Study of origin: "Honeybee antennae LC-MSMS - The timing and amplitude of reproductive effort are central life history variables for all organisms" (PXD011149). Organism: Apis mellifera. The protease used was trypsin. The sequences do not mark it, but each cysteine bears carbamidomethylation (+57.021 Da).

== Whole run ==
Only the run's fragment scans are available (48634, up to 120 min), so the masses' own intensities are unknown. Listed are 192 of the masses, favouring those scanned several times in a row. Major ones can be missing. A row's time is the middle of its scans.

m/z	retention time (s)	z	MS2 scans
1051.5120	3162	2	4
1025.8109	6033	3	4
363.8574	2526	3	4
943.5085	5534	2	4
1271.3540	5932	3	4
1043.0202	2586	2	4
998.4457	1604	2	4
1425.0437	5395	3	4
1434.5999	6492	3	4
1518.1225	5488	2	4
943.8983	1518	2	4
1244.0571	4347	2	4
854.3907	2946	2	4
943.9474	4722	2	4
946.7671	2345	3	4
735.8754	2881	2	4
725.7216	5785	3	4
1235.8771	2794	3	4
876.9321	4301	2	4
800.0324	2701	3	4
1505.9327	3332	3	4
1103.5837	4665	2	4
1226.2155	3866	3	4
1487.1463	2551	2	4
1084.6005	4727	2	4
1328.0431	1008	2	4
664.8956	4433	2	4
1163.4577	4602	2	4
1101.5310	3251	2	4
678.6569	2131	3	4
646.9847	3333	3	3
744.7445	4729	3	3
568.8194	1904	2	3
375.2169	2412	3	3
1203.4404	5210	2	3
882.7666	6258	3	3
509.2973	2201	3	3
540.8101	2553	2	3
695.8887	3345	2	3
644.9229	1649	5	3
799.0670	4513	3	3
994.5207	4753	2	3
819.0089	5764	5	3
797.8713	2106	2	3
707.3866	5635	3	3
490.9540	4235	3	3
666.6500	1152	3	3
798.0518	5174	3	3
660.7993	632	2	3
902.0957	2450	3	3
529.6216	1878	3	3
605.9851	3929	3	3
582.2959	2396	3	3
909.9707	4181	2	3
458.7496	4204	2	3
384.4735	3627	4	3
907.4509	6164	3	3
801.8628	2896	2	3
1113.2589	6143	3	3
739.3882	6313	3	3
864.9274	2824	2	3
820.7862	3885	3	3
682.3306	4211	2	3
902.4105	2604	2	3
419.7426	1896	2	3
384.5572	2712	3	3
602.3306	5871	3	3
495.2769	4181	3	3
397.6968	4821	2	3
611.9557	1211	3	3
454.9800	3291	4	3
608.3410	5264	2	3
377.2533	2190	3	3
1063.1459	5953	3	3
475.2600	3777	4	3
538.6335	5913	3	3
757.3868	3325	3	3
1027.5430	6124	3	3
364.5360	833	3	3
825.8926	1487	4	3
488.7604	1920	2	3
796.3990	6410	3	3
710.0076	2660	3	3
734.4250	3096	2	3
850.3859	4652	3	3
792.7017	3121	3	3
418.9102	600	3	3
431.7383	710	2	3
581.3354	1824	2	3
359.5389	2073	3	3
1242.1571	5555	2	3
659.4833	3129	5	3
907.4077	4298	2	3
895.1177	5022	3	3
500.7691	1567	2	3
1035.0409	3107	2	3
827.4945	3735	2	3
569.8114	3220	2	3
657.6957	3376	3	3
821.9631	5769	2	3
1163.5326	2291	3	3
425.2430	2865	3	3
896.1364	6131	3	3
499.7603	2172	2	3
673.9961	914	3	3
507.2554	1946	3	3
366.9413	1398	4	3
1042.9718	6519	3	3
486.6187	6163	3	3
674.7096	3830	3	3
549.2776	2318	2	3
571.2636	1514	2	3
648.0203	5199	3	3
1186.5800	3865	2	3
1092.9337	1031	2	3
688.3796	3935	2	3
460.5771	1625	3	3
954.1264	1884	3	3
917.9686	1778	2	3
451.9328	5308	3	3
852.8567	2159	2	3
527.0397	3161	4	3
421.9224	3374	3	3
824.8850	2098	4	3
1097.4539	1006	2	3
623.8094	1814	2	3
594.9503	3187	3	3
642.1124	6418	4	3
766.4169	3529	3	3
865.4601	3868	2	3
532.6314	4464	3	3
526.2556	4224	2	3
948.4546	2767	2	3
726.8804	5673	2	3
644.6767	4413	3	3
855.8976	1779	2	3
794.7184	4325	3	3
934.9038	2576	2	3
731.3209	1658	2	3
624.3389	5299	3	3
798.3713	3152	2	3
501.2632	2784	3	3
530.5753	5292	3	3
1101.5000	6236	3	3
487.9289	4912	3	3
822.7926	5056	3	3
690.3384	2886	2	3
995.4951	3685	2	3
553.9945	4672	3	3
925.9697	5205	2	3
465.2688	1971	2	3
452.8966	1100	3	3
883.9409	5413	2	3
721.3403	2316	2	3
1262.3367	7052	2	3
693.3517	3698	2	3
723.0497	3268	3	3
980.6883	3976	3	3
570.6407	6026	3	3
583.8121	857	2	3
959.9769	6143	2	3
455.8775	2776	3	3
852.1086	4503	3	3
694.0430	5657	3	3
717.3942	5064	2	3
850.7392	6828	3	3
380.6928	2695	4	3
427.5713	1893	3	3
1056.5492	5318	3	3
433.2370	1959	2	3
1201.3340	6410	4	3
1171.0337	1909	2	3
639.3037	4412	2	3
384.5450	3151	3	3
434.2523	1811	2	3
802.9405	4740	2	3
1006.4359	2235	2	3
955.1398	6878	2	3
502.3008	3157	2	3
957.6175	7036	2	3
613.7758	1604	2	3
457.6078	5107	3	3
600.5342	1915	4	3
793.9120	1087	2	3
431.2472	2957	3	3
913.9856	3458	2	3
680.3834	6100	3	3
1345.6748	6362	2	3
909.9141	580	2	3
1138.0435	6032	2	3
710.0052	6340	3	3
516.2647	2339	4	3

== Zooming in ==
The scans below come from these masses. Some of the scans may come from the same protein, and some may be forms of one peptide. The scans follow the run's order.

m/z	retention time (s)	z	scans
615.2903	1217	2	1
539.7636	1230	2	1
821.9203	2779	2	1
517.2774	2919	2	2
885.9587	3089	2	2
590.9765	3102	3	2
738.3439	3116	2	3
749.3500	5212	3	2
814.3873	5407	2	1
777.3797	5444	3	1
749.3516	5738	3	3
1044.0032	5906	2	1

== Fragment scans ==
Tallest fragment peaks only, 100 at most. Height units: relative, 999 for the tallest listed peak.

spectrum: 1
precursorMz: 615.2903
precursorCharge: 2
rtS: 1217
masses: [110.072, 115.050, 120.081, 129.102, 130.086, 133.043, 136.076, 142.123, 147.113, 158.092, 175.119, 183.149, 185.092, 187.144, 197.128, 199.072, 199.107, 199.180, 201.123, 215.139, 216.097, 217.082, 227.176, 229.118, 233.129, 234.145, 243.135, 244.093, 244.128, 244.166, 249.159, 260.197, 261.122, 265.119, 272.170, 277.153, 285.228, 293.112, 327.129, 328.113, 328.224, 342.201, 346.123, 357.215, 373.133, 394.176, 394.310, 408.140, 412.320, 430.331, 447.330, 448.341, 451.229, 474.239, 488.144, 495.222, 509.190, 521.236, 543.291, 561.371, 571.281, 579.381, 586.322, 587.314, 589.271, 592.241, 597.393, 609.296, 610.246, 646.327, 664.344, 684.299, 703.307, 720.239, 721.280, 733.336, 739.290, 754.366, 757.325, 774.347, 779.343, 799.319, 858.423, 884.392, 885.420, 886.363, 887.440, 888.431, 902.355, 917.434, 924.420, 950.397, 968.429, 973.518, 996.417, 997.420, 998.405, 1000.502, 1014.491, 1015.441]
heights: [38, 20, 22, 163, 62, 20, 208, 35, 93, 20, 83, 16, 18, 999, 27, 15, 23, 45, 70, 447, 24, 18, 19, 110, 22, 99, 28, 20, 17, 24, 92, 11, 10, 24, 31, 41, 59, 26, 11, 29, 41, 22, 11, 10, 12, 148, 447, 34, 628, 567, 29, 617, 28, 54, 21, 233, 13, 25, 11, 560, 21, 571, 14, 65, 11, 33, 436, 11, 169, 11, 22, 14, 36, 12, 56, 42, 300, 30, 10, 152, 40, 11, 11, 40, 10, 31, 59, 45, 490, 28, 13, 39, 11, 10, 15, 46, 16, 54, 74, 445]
Top candidate: TLLYEDTCSK [99%]
Assignments:
  147.113 y1
  234.145 y2
  394.176 y3
  495.222 y4
  610.246 y5
  739.290 y6
  902.355 y7
  1015.441 y8
  215.139 b2
  328.224 b3
  129.102 y1-H2O
  130.086 y1-NH3
  592.241 y5-H2O
  721.280 y6-H2O
  997.420 y8-H2O
  998.405 y8-NH3
  197.128 b2-H2O
  187.144 a2
  328.113 internal-EDT-H2O
  346.123 internal-EDT
  408.140 internal-YED
  509.190 internal-YEDT
  133.043 imm. C(cam)
  136.076 imm. Y

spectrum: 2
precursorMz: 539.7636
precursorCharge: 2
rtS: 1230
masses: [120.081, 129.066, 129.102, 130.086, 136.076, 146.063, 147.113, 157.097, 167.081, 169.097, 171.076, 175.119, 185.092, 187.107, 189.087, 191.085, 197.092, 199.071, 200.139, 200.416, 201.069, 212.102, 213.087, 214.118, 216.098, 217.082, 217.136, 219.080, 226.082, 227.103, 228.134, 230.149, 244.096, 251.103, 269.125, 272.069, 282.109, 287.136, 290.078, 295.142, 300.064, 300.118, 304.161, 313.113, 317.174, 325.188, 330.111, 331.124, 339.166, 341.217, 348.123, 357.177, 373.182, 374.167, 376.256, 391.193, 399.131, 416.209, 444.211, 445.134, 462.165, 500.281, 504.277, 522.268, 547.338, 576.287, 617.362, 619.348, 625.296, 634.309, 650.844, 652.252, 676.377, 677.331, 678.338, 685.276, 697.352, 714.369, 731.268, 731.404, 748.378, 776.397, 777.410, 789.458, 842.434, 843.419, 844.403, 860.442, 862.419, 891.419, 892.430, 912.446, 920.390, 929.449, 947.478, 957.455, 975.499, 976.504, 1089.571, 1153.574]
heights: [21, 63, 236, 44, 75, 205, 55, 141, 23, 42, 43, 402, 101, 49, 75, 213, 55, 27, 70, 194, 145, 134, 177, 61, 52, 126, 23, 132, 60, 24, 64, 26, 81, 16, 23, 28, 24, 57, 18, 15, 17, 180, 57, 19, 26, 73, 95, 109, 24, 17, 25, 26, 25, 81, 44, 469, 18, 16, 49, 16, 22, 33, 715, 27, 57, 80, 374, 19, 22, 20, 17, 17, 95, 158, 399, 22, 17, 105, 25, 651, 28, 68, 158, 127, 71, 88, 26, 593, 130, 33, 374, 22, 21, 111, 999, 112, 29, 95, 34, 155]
Top candidate: MSENLISER [99%]
Assignments:
  175.119 y1
  304.161 y2
  391.193 y3
  504.277 y4
  617.362 y5
  731.404 y6
  860.442 y7
  947.478 y8
  219.080 b2
  348.123 b3
  462.165 b4
  287.136 y2-NH3
  373.182 y3-H2O
  374.167 y3-NH3
  842.434 y7-H2O
  843.419 y7-NH3
  201.069 b2-H2O
  330.111 b3-H2O
  445.134 b4-NH3
  191.085 a2
  189.087 internal-SE-CO
  199.071 internal-SE-H2O
  200.139 internal-NL-CO
  217.082 internal-SE
  228.134 internal-NL
  313.113 internal-SEN-H2O
  331.124 internal-SEN
  339.166 internal-ENL-H2O
  341.217 internal-NLI
  357.177 internal-ENL
  444.211 internal-SENL

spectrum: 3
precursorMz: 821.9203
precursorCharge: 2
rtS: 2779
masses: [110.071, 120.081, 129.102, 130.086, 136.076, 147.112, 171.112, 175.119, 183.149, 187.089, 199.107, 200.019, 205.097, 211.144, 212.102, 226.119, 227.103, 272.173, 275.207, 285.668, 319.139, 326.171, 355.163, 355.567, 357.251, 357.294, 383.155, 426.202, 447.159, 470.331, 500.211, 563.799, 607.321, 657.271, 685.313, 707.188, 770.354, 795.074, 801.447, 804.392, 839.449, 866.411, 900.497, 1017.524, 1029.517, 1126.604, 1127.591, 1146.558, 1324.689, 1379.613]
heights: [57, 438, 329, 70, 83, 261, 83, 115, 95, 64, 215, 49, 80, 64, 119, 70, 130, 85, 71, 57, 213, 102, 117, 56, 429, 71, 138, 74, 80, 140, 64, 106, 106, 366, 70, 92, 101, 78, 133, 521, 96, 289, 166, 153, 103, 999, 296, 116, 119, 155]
Top candidate: FGNPTPEVSEDIPIK [99%]
Assignments:
  147.112 y1
  357.251 y3
  470.331 y4
  801.447 y7
  900.497 y8
  1126.604 y10
  563.799 y10++
  1324.689 y12
  205.097 b2
  319.139 b3
  129.102 y1-H2O
  130.086 y1-NH3
  187.089 b2-H2O
  500.211 b5-NH3
  171.112 internal-PT-CO
  183.149 internal-IP-CO
  199.107 internal-PT
  211.144 internal-IP
  212.102 internal-NP
  227.103 internal-PE
  326.171 internal-PEV
  657.271 internal-PEVSED
  120.081 imm. F

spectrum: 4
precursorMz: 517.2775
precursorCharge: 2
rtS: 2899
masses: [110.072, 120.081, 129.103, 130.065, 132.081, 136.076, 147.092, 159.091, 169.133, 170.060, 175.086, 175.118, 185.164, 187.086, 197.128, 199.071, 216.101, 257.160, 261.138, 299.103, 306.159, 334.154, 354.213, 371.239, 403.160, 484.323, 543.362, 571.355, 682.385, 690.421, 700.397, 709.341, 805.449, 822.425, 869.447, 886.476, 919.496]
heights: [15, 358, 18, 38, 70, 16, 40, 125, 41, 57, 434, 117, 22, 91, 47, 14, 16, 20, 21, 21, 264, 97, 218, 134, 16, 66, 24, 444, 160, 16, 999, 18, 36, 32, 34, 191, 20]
Top candidate: FWESLPVR [99%]
Assignments:
  175.118 y1
  371.239 y3
  484.323 y4
  571.355 y5
  700.397 y6
  886.476 y7
  334.154 b2
  257.160 y2-NH3
  354.213 y3-NH3
  682.385 y6-H2O
  869.447 y7-NH3
  306.159 a2
  169.133 internal-PV-CO
  197.128 internal-PV
  403.160 internal-WES
  120.081 imm. F
  159.091 imm. W

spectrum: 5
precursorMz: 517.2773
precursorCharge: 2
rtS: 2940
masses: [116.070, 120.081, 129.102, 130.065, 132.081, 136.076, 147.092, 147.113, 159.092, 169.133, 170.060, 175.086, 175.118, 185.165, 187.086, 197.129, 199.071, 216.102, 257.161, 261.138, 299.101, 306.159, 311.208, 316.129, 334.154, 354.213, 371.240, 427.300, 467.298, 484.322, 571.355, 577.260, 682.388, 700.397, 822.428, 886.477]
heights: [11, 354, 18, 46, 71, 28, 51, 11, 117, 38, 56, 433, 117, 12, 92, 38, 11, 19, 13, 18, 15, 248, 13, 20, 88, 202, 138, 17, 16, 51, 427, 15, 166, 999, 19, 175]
Same precursor as scan 4. Recurring here: that scan's b2, y1, y3, y4, y5, y6 and y7.
Top candidate: FWESLPVR [99%]
Assignments:
  175.118 y1
  371.240 y3
  484.322 y4
  571.355 y5
  700.397 y6
  886.477 y7
  334.154 b2
  257.161 y2-NH3
  354.213 y3-NH3
  467.298 y4-NH3
  682.388 y6-H2O
  306.159 a2
  169.133 internal-PV-CO
  197.129 internal-PV
  316.129 internal-WE
  120.081 imm. F
  159.092 imm. W

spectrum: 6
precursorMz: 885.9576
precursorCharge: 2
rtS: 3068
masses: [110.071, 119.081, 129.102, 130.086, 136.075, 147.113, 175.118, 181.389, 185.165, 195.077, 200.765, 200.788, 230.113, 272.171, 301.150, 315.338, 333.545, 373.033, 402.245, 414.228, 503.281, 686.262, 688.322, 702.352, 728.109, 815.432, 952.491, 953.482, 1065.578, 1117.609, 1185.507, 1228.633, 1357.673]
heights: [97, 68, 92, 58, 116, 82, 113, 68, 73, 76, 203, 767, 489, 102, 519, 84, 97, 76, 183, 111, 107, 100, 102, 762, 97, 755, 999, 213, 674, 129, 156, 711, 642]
Top candidate: TQALEYLHIGQDNIR [99%]
Assignments:
  175.118 y1
  402.245 y3
  702.352 y6
  815.432 y7
  952.491 y8
  1065.578 y9
  1228.633 y10
  1357.673 y11
  230.113 b2
  301.150 b3
  414.228 b4
  688.322 b6-H2O
  110.071 imm. H
  136.075 imm. Y

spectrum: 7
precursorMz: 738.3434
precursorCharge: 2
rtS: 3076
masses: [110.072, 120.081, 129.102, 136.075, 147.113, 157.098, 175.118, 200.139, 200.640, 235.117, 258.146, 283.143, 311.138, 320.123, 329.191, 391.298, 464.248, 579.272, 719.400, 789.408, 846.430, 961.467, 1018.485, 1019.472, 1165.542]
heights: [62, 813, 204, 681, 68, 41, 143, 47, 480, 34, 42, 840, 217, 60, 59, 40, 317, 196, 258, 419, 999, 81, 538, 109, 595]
Top candidate: FYFGDGPIDTSTR [99%]
Assignments:
  175.118 y1
  464.248 y4
  579.272 y5
  789.408 y7
  846.430 y8
  961.467 y9
  1018.485 y10
  1165.542 y11
  311.138 b2
  283.143 a2
  320.123 internal-FGD
  120.081 imm. F
  136.075 imm. Y

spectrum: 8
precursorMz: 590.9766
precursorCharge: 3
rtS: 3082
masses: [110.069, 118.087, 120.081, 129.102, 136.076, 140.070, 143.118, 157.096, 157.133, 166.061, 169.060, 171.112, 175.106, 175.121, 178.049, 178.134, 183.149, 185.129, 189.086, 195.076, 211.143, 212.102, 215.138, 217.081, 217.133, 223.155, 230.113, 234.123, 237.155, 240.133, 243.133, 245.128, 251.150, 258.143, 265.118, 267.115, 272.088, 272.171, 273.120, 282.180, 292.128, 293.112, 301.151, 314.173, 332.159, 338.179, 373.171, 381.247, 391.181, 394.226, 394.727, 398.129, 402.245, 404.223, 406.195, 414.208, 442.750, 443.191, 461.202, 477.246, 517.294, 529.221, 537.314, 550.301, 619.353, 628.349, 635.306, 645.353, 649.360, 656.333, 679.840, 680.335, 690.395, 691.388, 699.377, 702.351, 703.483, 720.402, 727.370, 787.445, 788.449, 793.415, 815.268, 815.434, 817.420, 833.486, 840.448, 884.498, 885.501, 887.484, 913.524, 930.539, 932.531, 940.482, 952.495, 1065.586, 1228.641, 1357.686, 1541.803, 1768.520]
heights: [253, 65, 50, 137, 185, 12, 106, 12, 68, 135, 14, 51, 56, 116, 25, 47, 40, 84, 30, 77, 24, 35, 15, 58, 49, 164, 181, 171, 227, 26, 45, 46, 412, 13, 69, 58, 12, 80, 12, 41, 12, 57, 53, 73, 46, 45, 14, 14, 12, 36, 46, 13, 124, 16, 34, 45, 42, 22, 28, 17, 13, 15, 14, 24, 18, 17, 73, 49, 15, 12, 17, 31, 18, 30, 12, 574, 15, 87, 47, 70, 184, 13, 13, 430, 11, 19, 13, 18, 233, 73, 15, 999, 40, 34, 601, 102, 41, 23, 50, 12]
The same neutral mass as scan 6, in a different charge state and at about the same time. Recurring here: that scan's y1, y3, y6, y7, y8, y9, y10 and y11.
Top candidate: TQALEYLHIGQDNIR [99%]
Assignments:
  175.121 y1
  402.245 y3
  702.351 y6
  815.434 y7
  952.495 y8
  1065.586 y9
  1228.641 y10
  1357.686 y11
  1541.803 y13
  230.113 b2
  301.151 b3
  727.370 y12-NH3++
  212.102 b2-H2O
  314.173 internal-ALE
  406.195 internal-LEY
  110.069 imm. H
  136.076 imm. Y

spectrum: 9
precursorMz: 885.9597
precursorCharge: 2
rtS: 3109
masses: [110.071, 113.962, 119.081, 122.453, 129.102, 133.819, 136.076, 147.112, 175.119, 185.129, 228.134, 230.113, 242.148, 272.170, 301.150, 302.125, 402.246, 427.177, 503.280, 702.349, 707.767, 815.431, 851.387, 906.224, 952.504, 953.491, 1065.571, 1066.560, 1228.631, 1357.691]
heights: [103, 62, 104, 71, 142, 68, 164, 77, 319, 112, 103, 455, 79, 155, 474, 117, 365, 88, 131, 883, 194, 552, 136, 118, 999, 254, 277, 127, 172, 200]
Same neutral mass as scan 8, in a different charge state and at about the same time. Recurring here: that scan's y1, y3, y6, y7, y8, y9, y10 and y11.
Top candidate: TQALEYLHIGQDNIR [99%]
Assignments:
  175.119 y1
  402.246 y3
  702.349 y6
  815.431 y7
  952.504 y8
  1065.571 y9
  1228.631 y10
  1357.691 y11
  230.113 b2
  301.150 b3
  185.129 internal-AL
  228.134 internal-NI
  110.071 imm. H
  136.076 imm. Y

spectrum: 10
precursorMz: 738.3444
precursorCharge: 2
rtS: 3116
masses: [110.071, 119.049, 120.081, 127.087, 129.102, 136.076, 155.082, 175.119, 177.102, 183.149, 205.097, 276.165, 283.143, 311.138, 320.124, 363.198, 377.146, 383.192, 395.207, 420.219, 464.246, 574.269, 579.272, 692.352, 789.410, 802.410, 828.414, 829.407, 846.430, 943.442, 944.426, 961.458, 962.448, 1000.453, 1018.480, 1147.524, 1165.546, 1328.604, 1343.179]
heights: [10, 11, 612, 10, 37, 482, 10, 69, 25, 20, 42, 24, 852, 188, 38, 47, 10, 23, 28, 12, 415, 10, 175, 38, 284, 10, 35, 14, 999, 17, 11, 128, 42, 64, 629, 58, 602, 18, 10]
Same precursor as scan 7. The peaks in common include scan 7's y1, y4, y5, y7, y8, y9, y10 and y11.
Top candidate: FYFGDGPIDTSTR [99%]
Assignments:
  175.119 y1
  276.165 y2
  363.198 y3
  464.246 y4
  579.272 y5
  692.352 y6
  789.410 y7
  395.207 y7++
  846.430 y8
  961.458 y9
  1018.480 y10
  1165.546 y11
  1328.604 y12
  311.138 b2
  828.414 y8-H2O
  829.407 y8-NH3
  943.442 y9-H2O
  944.426 y9-NH3
  574.269 y11-H2O++
  283.143 a2
  127.087 internal-GP-CO
  155.082 internal-GP
  177.102 internal-FG-CO
  205.097 internal-FG
  320.124 internal-FGD
  377.146 internal-FGDG
  383.192 internal-DGPI
  120.081 imm. F
  136.076 imm. Y

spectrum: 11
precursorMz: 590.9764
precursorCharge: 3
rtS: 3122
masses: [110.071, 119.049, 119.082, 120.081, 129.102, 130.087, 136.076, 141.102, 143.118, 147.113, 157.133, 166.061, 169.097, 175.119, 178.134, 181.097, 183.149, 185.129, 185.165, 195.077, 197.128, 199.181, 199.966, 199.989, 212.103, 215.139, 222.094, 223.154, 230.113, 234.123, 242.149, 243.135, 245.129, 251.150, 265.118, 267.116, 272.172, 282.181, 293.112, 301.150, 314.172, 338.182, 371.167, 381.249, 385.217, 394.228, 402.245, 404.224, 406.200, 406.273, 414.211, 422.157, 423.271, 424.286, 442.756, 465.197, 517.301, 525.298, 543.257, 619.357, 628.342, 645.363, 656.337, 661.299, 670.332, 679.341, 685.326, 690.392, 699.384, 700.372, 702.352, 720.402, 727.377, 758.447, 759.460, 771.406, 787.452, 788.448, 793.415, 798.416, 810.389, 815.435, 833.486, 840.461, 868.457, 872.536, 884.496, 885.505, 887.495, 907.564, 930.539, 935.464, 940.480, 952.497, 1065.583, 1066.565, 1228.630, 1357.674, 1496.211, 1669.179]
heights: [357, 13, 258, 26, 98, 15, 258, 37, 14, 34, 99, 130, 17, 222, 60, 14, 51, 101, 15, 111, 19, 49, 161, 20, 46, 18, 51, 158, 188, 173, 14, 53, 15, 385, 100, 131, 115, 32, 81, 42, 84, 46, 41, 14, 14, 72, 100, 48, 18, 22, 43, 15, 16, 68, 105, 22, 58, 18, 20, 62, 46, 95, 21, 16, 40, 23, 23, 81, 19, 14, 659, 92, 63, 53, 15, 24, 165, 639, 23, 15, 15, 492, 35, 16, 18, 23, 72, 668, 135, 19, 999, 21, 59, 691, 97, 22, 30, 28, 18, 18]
The same precursor as scan 8. The peaks in common include scan 8's y1, y3, y6, y7, y8, y9, y10 and y11.
Top candidate: TQALEYLHIGQDNIR [99%]
Assignments:
  175.119 y1
  402.245 y3
  702.352 y6
  815.435 y7
  952.497 y8
  1065.583 y9
  1228.630 y10
  1357.674 y11
  679.341 y11++
  771.406 y13++
  230.113 b2
  301.150 b3
  385.217 y3-NH3
  685.326 y6-NH3
  798.416 y7-NH3
  935.464 y8-NH3
  670.332 y11-H2O++
  727.377 y12-NH3++
  212.103 b2-H2O
  314.172 internal-ALE
  406.200 internal-LEY
  414.211 internal-YLH
  543.257 internal-EYLH
  110.071 imm. H
  136.076 imm. Y
Likely co-fragmented peptide: MYPPASILMR [z=2] - y5 619.357, y6 690.392, y7 787.452, y8 884.496

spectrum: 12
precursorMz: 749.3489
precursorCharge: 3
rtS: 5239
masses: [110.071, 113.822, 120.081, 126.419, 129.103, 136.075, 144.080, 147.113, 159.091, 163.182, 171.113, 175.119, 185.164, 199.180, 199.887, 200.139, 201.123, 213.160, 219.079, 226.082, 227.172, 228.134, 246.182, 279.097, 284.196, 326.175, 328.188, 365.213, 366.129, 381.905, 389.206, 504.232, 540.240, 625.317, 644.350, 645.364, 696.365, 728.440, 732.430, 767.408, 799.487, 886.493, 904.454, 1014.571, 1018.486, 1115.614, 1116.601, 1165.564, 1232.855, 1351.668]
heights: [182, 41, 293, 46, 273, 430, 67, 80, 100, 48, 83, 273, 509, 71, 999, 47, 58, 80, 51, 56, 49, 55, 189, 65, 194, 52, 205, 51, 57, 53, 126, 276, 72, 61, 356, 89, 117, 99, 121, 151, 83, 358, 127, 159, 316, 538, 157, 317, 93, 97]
Top candidate: VIDMYSDAWFNHAAYTSVR [90%]
Assignments:
  175.119 y1
  696.365 y6
  767.408 y7
  904.454 y8
  1165.564 y10
  1351.668 y11
  213.160 b2
  328.188 b3
  185.164 a2
  366.129 internal-YSD
  110.071 imm. H
  120.081 imm. F
  136.075 imm. Y
  159.091 imm. W

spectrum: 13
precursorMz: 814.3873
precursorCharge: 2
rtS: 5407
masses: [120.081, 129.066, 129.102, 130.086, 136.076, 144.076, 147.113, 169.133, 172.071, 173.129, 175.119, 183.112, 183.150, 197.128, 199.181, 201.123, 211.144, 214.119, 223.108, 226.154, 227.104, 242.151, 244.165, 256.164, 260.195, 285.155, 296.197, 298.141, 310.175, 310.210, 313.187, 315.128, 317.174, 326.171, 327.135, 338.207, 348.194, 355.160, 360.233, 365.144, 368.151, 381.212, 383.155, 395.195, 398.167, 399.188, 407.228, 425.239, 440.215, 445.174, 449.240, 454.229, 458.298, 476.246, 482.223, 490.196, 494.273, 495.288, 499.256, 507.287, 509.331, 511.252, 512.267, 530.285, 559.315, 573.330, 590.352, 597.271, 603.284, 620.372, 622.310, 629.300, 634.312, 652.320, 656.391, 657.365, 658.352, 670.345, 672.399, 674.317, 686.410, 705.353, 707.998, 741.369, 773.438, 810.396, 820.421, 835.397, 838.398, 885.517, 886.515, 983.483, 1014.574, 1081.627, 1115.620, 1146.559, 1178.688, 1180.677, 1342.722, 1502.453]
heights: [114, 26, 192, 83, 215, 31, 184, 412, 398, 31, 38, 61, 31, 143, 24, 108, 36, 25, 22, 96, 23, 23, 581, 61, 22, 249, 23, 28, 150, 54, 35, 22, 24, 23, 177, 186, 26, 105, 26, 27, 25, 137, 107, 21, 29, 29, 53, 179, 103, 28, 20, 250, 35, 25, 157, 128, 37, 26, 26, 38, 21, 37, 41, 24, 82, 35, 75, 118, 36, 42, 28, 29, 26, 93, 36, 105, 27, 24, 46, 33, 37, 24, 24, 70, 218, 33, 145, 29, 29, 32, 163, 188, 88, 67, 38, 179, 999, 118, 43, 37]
Top candidate: [Gln->pyro-Glu]-QSSPVYYYYLAYK [99%]
Assignments:
  147.113 y1
  310.175 y2
  381.212 y3
  820.421 y6
  983.483 y7
  383.155 b4
  482.223 b5
  129.102 y1-H2O
  130.086 y1-NH3
  365.144 b4-H2O
  355.160 a4
  454.229 a5
  136.076 imm. Y

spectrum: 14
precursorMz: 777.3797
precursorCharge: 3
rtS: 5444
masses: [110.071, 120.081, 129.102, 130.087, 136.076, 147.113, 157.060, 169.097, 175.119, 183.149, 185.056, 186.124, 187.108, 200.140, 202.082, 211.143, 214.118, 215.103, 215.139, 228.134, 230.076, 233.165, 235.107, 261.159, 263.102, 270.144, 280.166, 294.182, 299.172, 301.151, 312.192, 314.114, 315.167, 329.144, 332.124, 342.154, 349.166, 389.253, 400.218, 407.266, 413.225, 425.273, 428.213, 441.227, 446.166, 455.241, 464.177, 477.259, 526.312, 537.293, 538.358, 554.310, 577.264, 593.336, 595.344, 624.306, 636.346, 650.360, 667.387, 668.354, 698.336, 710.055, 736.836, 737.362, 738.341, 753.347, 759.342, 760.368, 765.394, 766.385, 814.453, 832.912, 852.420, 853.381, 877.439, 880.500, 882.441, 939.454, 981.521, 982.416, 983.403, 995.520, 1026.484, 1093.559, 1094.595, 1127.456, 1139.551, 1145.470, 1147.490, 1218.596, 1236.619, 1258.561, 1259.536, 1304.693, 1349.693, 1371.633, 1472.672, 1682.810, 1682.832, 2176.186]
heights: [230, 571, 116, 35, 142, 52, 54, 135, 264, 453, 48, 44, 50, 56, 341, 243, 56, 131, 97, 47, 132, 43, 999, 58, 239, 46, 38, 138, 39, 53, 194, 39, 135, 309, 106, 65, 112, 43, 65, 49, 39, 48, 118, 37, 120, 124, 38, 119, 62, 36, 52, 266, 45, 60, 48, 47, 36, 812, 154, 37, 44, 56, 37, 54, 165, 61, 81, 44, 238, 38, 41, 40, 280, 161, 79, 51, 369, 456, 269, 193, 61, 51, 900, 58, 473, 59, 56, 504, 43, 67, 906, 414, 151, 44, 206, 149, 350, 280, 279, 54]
Top candidate: DFSNIAPITLLYEDTCSKDK [99%]
Assignments:
  147.113 y1
  477.259 y4
  738.341 y6
  853.381 y7
  982.416 y8
  1145.470 y9
  1258.561 y10
  1371.633 y11
  1472.672 y12
  1682.832 y14
  877.439 y15++
  263.102 b2
  464.177 b4
  577.264 b5
  129.102 y1-H2O
  130.087 y1-NH3
  187.108 y3-NH3++
  1127.456 y9-H2O
  832.912 y14-H2O++
  332.124 b3-H2O
  446.166 b4-H2O
  1026.484 b18-NH3++
  235.107 a2
  294.182 internal-PIT-H2O
  299.172 internal-NIA
  312.192 internal-PIT
  315.167 internal-SNI
  425.273 internal-PITL
  538.358 internal-PITLL
  120.081 imm. F
  136.076 imm. Y
Likely co-fragmented peptide: VDNVIFGHVLPISSSDGGFLTR [z=3] - y1 175.119, b2 215.103, b3 329.144, y3 389.253, b4 428.213, y5 593.336, y6 650.360, y8 852.420, b8 882.441, y9 939.454, b10 1094.595, y12 1236.619

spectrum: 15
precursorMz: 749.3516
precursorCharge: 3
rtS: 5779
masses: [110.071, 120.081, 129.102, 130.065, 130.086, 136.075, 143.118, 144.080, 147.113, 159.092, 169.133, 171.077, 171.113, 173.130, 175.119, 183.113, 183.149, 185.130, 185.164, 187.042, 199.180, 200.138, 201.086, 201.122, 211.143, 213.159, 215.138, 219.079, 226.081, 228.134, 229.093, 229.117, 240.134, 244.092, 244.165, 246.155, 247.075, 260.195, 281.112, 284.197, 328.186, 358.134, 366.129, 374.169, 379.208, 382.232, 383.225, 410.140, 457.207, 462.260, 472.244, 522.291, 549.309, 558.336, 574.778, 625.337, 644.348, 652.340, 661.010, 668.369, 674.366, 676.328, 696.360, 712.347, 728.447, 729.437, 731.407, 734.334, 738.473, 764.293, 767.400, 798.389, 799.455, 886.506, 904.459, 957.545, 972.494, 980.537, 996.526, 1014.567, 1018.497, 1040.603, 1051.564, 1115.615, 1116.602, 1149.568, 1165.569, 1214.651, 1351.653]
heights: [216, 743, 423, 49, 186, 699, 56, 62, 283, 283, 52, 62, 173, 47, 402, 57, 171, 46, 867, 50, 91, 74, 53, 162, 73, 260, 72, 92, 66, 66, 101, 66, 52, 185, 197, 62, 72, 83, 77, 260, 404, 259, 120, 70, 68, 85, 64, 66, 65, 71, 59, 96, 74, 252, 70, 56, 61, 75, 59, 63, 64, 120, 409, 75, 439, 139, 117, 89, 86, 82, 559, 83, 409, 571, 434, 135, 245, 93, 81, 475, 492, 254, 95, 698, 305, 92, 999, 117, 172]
The same precursor as scan 12, but 9 min later. Shared peaks include scan 12's b2, b3, y1, y6, y7, y8, y10 and y11.
Top candidate: VIDMYSDAWFNHAAYTSVR [99%]
Assignments:
  175.119 y1
  462.260 y4
  625.337 y5
  696.360 y6
  767.400 y7
  904.459 y8
  1018.497 y9
  1165.569 y10
  1351.653 y11
  676.328 y11++
  213.159 b2
  328.186 b3
  574.778 y10-NH3++
  185.164 a2
  201.122 internal-ID-CO
  219.079 internal-DM-CO
  229.117 internal-ID
  247.075 internal-DM
  366.129 internal-YSD
  110.071 imm. H
  120.081 imm. F
  136.075 imm. Y
  159.092 imm. W

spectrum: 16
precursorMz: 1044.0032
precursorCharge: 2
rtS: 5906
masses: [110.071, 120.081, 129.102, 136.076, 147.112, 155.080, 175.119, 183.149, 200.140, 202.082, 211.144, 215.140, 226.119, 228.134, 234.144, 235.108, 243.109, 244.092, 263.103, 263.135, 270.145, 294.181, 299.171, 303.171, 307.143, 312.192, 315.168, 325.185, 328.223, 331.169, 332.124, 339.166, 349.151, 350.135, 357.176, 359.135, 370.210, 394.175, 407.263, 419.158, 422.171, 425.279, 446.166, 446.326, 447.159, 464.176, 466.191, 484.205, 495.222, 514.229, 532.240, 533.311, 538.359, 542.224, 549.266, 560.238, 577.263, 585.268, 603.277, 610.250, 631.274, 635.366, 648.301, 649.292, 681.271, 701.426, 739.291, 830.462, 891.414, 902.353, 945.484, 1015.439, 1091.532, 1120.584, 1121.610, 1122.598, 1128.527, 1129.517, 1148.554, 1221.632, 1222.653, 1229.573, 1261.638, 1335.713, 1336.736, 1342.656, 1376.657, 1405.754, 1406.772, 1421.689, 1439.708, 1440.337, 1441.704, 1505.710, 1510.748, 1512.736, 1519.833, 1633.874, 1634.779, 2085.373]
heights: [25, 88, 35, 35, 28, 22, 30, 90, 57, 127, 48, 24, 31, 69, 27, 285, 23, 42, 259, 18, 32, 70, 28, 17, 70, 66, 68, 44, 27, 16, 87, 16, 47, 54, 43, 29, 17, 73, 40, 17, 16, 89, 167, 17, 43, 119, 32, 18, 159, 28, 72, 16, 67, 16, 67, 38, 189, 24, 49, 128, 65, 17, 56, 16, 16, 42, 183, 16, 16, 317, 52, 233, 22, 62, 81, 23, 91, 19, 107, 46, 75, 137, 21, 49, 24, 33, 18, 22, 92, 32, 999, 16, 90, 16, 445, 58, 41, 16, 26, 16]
Against scan 14, the neutral mass is about 243.13 Da lighter. Recurring here: that scan's b2, b4, b5 and y1. Shifted by that mass: that scan's y6 to 495.222 (y4 here), y7 to 610.250 (y5 here), y8 to 739.291 (y6 here), y9 to 902.353 (y7 here), y10 to 1015.439 (y8 here).
Top candidate: DFSNIAPITLLYEDTCSK [99%]
Assignments:
  147.112 y1
  234.144 y2
  394.175 y3
  495.222 y4
  610.250 y5
  739.291 y6
  902.353 y7
  1015.439 y8
  1128.527 y9
  1229.573 y10
  1342.656 y11
  1439.708 y12
  1510.748 y13
  263.103 b2
  350.135 b3
  464.176 b4
  577.263 b5
  648.301 b6
  129.102 y1-H2O
  1421.689 y12-H2O
  332.124 b3-H2O
  446.166 b4-H2O
  560.238 b5-NH3
  631.274 b6-NH3
  235.108 a2
  549.266 a5
  183.149 internal-PI-CO
  200.140 internal-NI-CO
  202.082 internal-SN
  211.144 internal-PI
  215.140 internal-IT
  228.134 internal-NI
  294.181 internal-PIT-H2O
  299.171 internal-NIA
  312.192 internal-PIT
  315.168 internal-SNI
  328.223 internal-ITL
  349.151 internal-FSN
  425.279 internal-PITL
  538.359 internal-PITLL
  701.426 internal-PITLLY
  120.081 imm. F
  136.076 imm. Y

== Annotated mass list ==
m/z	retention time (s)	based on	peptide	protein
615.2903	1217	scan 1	TLLYEDTCSK	Carboxylic ester hydrolase (A0A7M7TEU3)
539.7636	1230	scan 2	MSENLISER	Carboxylic ester hydrolase (A0A7M7TEU3)
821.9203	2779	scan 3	FGNPTPEVSEDIPIK	Carboxylic ester hydrolase (A0A7M7TEU3)
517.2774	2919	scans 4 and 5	FWESLPVR	Carboxylic ester hydrolase (A0A7M7TEU3)
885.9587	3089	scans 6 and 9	TQALEYLHIGQDNIR	Carboxylic ester hydrolase (A0A7M7TEU3)
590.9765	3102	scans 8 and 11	TQALEYLHIGQDNIR	Carboxylic ester hydrolase (A0A7M7TEU3)
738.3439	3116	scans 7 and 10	FYFGDGPIDTSTR	Carboxylic ester hydrolase (A0A7M7TEU3)
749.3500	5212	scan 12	VIDMYSDAWFNHAAYTSVR	Carboxylic ester hydrolase (A0A7M7TEU3)
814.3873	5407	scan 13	[Gln->pyro-Glu]-QSSPVYYYYLAYK	Carboxylic ester hydrolase (A0A7M7TEU3)
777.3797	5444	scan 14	DFSNIAPITLLYEDTCSKDK	Carboxylic ester hydrolase (A0A7M7TEU3)
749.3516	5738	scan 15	VIDMYSDAWFNHAAYTSVR	Carboxylic ester hydrolase (A0A7M7TEU3)
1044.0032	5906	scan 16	DFSNIAPITLLYEDTCSK	Carboxylic ester hydrolase (A0A7M7TEU3)

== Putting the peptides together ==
- Scans 1, 2, 3, 4, 5, 6, 7, 8, 9, 10, 11, 12, 13, 14, 15 and 16: 10 peptides of Carboxylic ester hydrolase (408395, A0A7M7TEU3). These scans cover residues 371-390, 401-413, 416-434, 440-452, 513-527, 533-556 and 559-566 of its 582 residues.